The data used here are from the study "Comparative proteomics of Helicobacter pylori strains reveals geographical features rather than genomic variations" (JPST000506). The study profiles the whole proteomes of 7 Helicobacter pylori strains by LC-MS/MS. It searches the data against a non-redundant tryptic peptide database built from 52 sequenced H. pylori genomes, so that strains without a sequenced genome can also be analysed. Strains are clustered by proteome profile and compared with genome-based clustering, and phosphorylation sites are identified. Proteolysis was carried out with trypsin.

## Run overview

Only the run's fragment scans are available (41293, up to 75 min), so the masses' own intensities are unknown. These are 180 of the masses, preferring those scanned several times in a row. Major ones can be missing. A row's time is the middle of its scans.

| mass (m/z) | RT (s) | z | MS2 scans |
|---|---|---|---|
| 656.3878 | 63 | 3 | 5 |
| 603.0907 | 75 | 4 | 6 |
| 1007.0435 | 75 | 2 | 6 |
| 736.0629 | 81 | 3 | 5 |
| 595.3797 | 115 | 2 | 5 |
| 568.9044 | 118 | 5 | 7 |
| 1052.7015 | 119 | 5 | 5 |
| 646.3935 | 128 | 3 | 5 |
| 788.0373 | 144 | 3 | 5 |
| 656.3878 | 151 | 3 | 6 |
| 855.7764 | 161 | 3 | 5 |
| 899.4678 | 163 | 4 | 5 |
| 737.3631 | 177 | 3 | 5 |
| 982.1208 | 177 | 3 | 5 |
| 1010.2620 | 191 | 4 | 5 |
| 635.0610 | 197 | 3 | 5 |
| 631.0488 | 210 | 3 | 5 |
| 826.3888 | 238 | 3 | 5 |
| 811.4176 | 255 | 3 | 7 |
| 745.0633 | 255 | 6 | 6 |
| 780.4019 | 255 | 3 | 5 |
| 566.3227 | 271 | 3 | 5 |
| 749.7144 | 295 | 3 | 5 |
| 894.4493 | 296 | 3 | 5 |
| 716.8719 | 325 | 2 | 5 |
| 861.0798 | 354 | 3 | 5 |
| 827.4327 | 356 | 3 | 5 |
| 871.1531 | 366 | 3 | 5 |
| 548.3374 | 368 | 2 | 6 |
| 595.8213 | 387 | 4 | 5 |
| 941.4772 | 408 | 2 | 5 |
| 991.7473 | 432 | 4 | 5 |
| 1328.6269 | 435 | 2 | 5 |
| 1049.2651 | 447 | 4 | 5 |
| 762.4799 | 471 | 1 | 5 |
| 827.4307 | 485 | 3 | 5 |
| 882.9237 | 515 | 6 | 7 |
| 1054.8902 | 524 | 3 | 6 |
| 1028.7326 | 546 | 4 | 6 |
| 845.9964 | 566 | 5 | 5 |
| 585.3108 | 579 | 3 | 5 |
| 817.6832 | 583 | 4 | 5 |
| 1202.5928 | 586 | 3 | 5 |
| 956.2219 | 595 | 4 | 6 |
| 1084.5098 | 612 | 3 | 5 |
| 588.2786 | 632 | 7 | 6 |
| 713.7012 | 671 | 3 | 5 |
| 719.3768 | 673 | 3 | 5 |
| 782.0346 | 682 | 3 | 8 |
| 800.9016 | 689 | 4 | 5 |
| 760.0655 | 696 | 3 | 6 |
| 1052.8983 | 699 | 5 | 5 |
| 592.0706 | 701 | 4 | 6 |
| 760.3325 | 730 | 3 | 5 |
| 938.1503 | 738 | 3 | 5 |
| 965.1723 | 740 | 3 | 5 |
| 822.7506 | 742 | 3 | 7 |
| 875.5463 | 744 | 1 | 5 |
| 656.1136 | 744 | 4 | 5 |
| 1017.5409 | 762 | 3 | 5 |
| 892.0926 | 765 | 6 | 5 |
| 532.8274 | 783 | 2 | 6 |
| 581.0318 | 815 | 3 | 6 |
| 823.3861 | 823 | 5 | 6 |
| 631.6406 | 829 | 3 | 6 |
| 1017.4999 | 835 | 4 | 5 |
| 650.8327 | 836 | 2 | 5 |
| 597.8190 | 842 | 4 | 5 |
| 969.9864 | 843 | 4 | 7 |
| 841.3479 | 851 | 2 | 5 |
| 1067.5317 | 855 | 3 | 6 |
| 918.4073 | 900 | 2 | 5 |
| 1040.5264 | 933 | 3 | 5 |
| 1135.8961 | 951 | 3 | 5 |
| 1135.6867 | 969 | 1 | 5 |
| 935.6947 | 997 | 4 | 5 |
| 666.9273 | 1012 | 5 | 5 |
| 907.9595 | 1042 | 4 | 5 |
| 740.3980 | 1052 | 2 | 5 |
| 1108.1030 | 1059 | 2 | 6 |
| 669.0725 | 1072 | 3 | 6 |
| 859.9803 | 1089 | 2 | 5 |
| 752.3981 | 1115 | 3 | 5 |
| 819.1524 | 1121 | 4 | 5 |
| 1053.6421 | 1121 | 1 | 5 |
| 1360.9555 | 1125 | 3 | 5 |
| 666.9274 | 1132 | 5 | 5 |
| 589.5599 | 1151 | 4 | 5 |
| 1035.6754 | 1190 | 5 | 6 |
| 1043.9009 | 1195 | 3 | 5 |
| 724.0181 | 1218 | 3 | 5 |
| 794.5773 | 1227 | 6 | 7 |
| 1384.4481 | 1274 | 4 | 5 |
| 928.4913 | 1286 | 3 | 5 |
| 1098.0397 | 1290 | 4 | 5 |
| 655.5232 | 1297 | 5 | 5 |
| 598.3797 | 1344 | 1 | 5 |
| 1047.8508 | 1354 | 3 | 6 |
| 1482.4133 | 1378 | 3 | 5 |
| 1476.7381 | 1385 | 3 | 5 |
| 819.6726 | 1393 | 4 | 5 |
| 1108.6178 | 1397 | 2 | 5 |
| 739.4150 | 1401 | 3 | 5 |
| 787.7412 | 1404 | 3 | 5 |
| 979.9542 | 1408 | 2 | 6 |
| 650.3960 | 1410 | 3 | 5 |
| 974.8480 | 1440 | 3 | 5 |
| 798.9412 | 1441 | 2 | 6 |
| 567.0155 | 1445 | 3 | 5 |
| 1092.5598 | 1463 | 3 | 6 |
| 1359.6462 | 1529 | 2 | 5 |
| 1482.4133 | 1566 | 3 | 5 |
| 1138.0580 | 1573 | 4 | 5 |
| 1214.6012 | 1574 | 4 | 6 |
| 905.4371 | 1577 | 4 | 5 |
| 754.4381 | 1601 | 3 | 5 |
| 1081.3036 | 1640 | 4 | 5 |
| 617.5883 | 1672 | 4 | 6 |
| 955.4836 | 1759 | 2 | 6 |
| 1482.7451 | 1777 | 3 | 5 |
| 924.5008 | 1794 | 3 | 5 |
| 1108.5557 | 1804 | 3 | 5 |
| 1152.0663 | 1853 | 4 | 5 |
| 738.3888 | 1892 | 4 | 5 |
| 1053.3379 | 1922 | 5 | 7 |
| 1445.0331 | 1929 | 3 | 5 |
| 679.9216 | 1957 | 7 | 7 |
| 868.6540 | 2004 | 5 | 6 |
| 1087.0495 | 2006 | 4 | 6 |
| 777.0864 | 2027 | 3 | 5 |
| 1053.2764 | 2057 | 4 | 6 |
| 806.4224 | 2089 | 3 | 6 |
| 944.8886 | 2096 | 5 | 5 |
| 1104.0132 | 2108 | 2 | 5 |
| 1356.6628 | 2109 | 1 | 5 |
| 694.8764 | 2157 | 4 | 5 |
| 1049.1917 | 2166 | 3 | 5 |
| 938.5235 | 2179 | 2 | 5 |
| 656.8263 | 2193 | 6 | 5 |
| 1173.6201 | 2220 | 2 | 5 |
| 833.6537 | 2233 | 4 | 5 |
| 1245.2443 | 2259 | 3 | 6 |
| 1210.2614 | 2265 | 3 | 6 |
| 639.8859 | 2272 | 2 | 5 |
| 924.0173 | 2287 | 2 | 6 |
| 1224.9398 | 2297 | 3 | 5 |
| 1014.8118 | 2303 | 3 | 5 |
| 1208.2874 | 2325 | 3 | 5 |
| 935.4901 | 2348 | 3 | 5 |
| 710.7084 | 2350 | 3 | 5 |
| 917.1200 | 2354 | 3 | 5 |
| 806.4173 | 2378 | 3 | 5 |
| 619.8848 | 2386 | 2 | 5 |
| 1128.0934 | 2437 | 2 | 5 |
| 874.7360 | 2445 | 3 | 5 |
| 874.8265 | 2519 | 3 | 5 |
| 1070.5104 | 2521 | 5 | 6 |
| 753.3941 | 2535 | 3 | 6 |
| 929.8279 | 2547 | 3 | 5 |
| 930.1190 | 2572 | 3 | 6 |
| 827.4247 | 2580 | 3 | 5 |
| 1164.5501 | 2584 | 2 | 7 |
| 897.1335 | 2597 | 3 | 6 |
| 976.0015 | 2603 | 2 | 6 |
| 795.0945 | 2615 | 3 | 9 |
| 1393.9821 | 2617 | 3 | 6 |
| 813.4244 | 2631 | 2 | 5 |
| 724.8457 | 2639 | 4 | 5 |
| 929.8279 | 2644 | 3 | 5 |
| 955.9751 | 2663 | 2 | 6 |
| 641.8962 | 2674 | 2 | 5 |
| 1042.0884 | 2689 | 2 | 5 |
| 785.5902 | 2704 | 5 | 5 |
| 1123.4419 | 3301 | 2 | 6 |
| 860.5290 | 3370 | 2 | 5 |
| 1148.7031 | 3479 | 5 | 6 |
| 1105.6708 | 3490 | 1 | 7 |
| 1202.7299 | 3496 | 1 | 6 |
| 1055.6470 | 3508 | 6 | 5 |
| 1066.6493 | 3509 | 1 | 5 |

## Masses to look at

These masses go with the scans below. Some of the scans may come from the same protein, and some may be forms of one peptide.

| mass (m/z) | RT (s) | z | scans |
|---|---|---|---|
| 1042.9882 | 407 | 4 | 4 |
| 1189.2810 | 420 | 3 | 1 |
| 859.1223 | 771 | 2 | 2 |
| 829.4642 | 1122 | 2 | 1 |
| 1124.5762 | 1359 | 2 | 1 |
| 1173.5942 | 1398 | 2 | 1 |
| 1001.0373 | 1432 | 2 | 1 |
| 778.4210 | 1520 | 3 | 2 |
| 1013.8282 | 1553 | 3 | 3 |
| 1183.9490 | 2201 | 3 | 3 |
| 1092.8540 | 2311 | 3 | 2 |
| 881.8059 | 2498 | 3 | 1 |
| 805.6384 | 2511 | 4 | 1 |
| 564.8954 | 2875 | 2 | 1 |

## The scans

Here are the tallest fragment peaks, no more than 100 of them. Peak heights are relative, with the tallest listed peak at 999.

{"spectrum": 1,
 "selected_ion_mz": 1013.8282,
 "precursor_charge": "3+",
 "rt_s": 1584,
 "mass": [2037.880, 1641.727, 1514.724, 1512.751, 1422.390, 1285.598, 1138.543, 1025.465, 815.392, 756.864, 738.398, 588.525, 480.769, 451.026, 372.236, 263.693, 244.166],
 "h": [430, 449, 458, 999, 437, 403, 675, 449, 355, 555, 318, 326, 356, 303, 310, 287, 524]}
Match: KYENLDDFIFLEPSAGDGVFYDLFPK
ID confidence: tentative
Protein: SAM-dependent methyltransferase (B0X56_06810, A0ABD6QVW5), if the peptide is right
Interpreted peaks:
244.166: y(2)
1512.751: y(14)
756.864: y(14)++
1641.727: y(15)
1025.465: b(8)
1138.543: b(9)
1285.598: b(10)

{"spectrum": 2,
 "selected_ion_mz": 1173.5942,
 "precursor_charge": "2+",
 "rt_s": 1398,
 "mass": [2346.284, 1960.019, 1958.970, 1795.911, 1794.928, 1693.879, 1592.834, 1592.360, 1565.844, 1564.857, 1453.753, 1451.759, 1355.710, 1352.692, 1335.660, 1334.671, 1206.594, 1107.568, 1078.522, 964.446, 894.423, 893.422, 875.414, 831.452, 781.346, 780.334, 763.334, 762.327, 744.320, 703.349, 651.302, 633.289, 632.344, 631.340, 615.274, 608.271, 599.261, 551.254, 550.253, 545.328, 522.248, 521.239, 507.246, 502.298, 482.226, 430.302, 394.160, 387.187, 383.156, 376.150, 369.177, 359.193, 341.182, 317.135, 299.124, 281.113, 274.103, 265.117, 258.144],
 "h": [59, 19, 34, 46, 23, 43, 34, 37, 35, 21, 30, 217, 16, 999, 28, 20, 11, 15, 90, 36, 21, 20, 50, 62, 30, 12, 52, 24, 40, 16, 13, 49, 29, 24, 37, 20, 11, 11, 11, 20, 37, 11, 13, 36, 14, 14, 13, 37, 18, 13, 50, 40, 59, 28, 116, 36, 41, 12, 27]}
Match: NQNIEQVSQNKGLNEFERAK
ID confidence: tentative
Protein: Uncharacterized protein (1_17C_ICEHptfs4b_10, A0A060CUH9), if the peptide is right
Interpreted peaks:
893.422: y(7)
599.261: b(5)
1453.753: b(13)
632.344: y(5)-H2O
875.414: y(7)-H2O
1107.568: y(19)-H2O++
894.423: y(7) isotope
Likely also present: ESGIYTEIVPFFESIENIQK, charge 2, m/z 1172.09; its peaks: b(3) 274.103, b(4) 387.187, y(4) 502.298, b(5) 550.253, y(5) 631.340, b(6) 651.302, b(7) 780.334, y(7) 831.452

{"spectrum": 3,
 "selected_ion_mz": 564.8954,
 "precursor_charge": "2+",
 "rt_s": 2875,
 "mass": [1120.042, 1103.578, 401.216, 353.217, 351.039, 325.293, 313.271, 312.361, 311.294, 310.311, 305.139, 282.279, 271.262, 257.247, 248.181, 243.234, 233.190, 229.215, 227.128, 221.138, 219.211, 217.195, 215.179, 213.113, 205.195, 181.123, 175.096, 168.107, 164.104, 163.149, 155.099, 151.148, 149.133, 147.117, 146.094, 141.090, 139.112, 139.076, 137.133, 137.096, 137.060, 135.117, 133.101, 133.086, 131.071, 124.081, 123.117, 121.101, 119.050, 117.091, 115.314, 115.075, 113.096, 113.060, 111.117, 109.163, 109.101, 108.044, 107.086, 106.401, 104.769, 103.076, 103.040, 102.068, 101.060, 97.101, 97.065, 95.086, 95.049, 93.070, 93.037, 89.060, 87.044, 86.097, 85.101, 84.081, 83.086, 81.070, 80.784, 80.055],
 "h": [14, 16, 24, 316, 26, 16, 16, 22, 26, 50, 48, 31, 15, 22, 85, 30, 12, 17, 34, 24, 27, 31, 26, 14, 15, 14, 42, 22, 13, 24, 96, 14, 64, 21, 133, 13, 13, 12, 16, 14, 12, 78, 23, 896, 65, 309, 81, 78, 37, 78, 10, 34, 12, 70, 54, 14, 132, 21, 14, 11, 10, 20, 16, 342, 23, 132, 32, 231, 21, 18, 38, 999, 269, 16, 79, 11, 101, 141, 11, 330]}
Match: unidentified

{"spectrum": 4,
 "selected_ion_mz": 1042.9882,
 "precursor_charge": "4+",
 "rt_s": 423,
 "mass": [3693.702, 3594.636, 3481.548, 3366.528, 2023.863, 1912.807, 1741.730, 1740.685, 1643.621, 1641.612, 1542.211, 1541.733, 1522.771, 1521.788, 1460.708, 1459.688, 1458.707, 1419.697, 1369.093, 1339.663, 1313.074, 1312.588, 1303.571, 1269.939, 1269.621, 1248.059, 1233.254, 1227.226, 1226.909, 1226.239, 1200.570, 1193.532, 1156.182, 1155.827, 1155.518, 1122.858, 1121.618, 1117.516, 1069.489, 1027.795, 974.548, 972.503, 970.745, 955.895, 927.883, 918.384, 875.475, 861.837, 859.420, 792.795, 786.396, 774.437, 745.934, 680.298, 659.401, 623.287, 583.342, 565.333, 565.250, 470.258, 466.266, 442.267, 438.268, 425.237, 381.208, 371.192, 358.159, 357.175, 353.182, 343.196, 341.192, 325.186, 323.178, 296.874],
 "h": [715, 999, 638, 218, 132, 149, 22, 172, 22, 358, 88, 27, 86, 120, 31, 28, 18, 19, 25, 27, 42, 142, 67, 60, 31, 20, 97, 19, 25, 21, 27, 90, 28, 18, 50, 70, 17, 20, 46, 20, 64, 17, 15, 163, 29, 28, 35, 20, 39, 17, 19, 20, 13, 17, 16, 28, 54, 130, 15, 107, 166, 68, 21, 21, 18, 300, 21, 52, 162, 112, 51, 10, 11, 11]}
Match: unknown

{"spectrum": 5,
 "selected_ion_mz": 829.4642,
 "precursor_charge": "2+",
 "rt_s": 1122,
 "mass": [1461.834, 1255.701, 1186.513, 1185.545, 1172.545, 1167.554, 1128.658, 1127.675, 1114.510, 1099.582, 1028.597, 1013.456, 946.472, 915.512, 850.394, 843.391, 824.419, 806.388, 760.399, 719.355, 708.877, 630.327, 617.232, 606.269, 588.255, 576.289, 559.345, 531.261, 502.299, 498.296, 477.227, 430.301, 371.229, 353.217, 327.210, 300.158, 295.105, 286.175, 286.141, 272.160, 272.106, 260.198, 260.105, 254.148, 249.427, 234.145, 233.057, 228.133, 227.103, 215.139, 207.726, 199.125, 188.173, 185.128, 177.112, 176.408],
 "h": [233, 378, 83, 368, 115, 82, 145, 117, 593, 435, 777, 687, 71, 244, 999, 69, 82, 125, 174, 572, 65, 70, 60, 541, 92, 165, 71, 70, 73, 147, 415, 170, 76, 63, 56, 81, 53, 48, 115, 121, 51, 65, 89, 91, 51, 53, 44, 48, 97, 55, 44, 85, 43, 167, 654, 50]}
Match: IGTMQVLNELEGLLK
ID confidence: confident
Protein: Replication restart protein PriA (priA, A0A4Y4XJY7)
Interpreted peaks:
260.198: y(2)
430.301: y(4)
559.345: y(5)
915.512: y(8)
1028.597: y(9)
1127.675: y(10)
272.160: b(3)
531.261: b(5)
630.327: b(6)
1099.582: b(10)
254.148: b(3)-H2O
300.158: int. LEG
Likely also present: ALIGFC(+57.02)GSPWTLATYMIEGEGSK, charge 3, m/z 830.07; its peaks: b(2) 185.128, y(2) 234.145, y(5) 477.227, b(5) 502.299, y(6) 606.269, b(7) 719.355, b(8) 806.388, y(8) 850.394, y(9) 1013.456, y(10) 1114.510, y(11) 1185.545

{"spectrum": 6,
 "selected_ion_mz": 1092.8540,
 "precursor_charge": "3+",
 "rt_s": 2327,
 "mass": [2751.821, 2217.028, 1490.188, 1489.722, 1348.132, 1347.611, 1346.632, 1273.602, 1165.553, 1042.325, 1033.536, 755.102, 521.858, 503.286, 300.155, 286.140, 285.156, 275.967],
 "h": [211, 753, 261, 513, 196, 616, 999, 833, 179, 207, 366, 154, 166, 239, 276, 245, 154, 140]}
Match: DAIGDLFSQITESAH(+57.02)TEEELSSQVEQLSR
ID confidence: doubtful
Alternative assignments: DAIGDLFSQITESAHTEEE(+57.02)LSSQVEQLSR [doubtful]; DAIGDLFSQITESAHTE(+57.02)EELSSQVEQLSR [doubtful]; DAIGDLFSQITESAHTEE(+57.02)ELSSQVEQLSR [doubtful]
The peaks do not settle the modification site.
Protein: Methyl-accepting chemotaxis protein TlpB (tlpB, A0A7K1NYX8), if the peptide is right
Interpreted peaks (first sequence):
503.286: y(4)
1033.536: y(9)
2217.028: y(19)
1165.553: y(20)++
1346.632: y(23)++
300.155: b(3)
1273.602: b(23)++
286.140: int. IGD

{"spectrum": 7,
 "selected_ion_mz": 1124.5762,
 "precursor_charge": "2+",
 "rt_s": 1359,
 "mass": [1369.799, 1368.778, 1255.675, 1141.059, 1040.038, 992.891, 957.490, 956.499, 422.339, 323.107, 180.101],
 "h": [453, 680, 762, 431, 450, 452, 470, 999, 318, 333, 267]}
Match: DAVNYGM(+15.99)ILSVISC(+57.02)IQHLAK
ID confidence: tentative
Protein: Type III pantothenate kinase (coaX, A0ABD7CDD8), if the peptide is right
Interpreted peaks:
956.499: y(8)
1255.675: y(11)
1368.778: y(12)
957.490: y(8) isotope
1369.799: y(12) isotope

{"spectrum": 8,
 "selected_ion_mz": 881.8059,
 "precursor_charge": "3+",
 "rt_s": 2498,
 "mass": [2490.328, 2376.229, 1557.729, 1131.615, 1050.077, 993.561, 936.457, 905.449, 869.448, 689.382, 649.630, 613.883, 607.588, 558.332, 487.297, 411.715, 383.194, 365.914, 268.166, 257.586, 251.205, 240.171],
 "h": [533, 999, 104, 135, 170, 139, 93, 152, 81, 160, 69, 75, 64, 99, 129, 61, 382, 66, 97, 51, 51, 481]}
Match: unknown

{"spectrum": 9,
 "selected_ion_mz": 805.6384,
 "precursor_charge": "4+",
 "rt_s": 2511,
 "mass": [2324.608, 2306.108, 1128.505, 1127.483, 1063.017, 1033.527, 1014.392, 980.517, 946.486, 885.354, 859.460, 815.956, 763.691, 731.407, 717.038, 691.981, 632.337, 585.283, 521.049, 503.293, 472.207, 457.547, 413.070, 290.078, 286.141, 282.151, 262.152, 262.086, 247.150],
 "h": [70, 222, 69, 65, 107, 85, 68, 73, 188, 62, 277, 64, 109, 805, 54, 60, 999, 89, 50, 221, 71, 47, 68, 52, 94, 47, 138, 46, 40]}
Match: DAIGDLFSQITESAHTEEELSSQVEQLSR
ID confidence: fairly confident
Protein: Methyl-accepting chemotaxis protein TlpB (tlpB, A0A7K1NYX8)
Interpreted peaks:
262.152: y(2)
503.293: y(4)
632.337: y(5)
731.407: y(6)
859.460: y(7)
946.486: y(8)
1033.527: y(9)
472.207: b(5)
585.283: b(6)
282.151: b(3)-H2O
1128.505: b(21)-H2O++
286.141: int. IGD

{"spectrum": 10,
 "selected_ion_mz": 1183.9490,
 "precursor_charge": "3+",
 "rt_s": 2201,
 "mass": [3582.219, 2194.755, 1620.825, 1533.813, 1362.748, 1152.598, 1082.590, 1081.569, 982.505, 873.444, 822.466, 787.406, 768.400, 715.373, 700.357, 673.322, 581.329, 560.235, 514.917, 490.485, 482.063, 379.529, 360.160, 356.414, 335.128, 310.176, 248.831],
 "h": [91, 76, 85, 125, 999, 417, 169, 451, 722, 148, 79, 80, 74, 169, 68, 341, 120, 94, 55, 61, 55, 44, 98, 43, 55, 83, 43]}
Match: AEIMDLLSPIGGVYQAGTLSGNPLAVC(+57.02)AGLSALYK
ID confidence: fairly confident
Protein: Glutamate-1-semialdehyde 2,1-aminomutase (hemL, Q9ZMD0)
Interpreted peaks:
310.176: y(2)
581.329: y(5)
822.466: y(8)
982.505: y(9)
1081.569: y(10)
1152.598: y(11)
1362.748: y(13)
1533.813: y(15)
1620.825: y(16)
560.235: b(5)
673.322: b(6)
873.444: b(8)
768.400: b(7)-H2O
360.160: int. IMD
1082.590: y(10) isotope

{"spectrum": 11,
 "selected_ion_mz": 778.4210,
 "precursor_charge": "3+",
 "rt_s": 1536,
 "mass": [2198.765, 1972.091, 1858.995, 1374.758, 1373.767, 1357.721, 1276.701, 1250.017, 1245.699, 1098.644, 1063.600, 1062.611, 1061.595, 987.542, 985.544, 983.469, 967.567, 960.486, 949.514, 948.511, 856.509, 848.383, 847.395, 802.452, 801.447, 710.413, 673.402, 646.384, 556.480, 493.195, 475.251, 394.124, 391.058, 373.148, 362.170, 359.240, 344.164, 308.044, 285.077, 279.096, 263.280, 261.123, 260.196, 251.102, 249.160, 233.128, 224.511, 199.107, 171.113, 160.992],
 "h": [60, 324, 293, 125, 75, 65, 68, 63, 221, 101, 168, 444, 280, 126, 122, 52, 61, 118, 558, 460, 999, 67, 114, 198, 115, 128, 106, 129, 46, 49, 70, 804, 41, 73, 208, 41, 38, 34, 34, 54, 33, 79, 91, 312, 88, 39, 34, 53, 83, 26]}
Match: TPYIADWIQFLEPIKEELK
ID confidence: confident
Protein: Carbonic anhydrase (BB451_00385, A0AB73RQD8)
Interpreted peaks:
260.196: y(2)
646.384: y(5)
856.509: y(7)
985.544: y(8)
1098.644: y(9)
1245.699: y(10)
1373.767: y(11)
1858.995: y(15)
1972.091: y(16)
199.107: b(2)
362.170: b(3)
475.251: b(4)
847.395: b(7)
960.486: b(8)
967.567: y(8)-H2O
344.164: b(3)-H2O
171.113: a(2)
373.148: int. ADW
710.413: int. PIKEEL
1374.758: y(11) isotope

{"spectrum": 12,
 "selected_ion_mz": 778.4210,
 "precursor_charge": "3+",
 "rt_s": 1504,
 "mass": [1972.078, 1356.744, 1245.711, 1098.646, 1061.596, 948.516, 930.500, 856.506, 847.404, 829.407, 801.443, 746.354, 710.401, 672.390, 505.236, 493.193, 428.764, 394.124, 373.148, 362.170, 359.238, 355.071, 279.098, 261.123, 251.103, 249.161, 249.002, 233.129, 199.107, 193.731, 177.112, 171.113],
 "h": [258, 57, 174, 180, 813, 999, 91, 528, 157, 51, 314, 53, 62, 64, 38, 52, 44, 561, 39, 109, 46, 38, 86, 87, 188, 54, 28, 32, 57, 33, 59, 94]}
The same precursor as scan 11. Shared peaks include scan 11's b(2), b(3), b(7), y(7), y(9), y(10) and y(16).
Match: TPYIADWIQFLEPIKEELK
ID confidence: fairly confident
Protein: Carbonic anhydrase (BB451_00385, A0AB73RQD8)
Interpreted peaks:
856.506: y(7)
428.764: y(7)++
1098.646: y(9)
1245.711: y(10)
1972.078: y(16)
199.107: b(2)
362.170: b(3)
847.404: b(7)
1356.744: y(11)-NH3
829.407: b(7)-H2O
171.113: a(2)
373.148: int. ADW
710.401: int. PIKEEL
746.354: int. PYIADW

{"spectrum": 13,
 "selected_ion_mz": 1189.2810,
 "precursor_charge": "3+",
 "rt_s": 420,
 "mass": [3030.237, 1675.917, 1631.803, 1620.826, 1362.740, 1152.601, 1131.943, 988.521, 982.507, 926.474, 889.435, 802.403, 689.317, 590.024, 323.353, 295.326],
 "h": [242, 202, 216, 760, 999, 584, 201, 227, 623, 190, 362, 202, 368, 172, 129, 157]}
Compared with scan 10, the neutral mass is about 16.00 Da heavier. Recurring here: that scan's y(9), y(11), y(13) and y(16). Moved by the same mass: that scan's b(6) to 689.317, b(8) to 889.435.
Match: AEIM(+15.99)DLLSPIGGVYQAGTLSGNPLAVC(+57.02)AGLSALYK
ID confidence: tentative
Protein: Glutamate-1-semialdehyde 2,1-aminomutase (hemL, Q9ZMD0), if the peptide is right
Interpreted peaks:
982.507: y(9)
1152.601: y(11)
1362.740: y(13)
1620.826: y(16)
689.317: b(6)
802.403: b(7)
889.435: b(8)

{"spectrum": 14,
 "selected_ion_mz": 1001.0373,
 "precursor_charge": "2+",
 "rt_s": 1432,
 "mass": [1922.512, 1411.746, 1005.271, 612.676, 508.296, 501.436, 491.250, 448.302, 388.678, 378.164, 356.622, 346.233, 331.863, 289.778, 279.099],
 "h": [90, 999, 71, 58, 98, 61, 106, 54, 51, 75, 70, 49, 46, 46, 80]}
Match: N(+0.98)YVLVPDNVISLLAENAR
ID confidence: tentative
Protein: UPF0763 protein HP_0664 (HP_0664, P64663), if the peptide is right
Interpreted peaks:
1411.746: y(13)
279.099: b(2)
378.164: b(3)
491.250: b(4)

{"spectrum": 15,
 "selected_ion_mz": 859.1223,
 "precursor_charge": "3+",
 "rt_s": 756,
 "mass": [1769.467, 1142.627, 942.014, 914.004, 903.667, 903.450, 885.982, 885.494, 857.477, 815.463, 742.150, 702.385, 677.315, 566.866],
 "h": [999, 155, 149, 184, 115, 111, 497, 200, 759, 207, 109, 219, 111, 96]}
Match: TTPPTPPIAPTPSKEPM(+15.99)IKDPNTK isolated at M+1
ID confidence: tentative
Alternative assignments: MFGNKQLQLQINQKDSEIAELK [doubtful]
Different peptides fit this precursor.
Protein: a variant or close relative of Flagellar protein (BB468_05195, A0AB36S3W0), if the peptide is right
Interpreted peaks (first sequence):
702.385: y(6)
815.463: y(7)
885.494: y(16)++
942.014: y(17)++
885.982: y(16)++ isotope

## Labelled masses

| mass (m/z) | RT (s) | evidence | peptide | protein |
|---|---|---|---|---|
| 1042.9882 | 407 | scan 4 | no label | - |
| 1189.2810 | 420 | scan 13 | AEIM(+15.99)DLLSPIGGVYQAGTLSGNPLAVC(+57.02)AGLSALYK (uncertain) | hemL, if the peptide is right |
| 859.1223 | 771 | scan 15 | TTPPTPPIAPTPSKEPM(+15.99)IKDPNTK isolated at M+1 (uncertain) | a variant or close relative of Flagellar protein (A0AB36S3W0), if the peptide is right |
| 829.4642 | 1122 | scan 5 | IGTMQVLNELEGLLK | priA |
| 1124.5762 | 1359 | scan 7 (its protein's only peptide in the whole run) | DAVNYGM(+15.99)ILSVISC(+57.02)IQHLAK (uncertain) | coaX, if the peptide is right (rests on one peptide) |
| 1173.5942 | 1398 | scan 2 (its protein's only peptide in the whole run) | NQNIEQVSQNKGLNEFERAK (uncertain) | Uncharacterized protein (A0A060CUH9), if the peptide is right (rests on one peptide) |
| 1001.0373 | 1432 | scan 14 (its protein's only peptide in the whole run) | N(+0.98)YVLVPDNVISLLAENAR (uncertain) | HP_0664, if the peptide is right (rests on one peptide) |
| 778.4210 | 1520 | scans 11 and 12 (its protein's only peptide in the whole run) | TPYIADWIQFLEPIKEELK | Carbonic anhydrase (A0AB73RQD8) (rests on one peptide) |
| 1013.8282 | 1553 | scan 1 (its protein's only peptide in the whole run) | KYENLDDFIFLEPSAGDGVFYDLFPK (uncertain) | SAM-dependent methyltransferase (A0ABD6QVW5), if the peptide is right (rests on one peptide) |
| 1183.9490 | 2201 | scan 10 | AEIMDLLSPIGGVYQAGTLSGNPLAVC(+57.02)AGLSALYK | hemL |
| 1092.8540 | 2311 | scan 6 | DAIGDLFSQITESAH(+57.02)TEEELSSQVEQLSR (only a guess) | tlpB, if the peptide is right |
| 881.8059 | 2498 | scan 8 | no label | - |
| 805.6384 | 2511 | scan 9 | DAIGDLFSQITESAHTEEELSSQVEQLSR | tlpB |
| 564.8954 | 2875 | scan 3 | no label | - |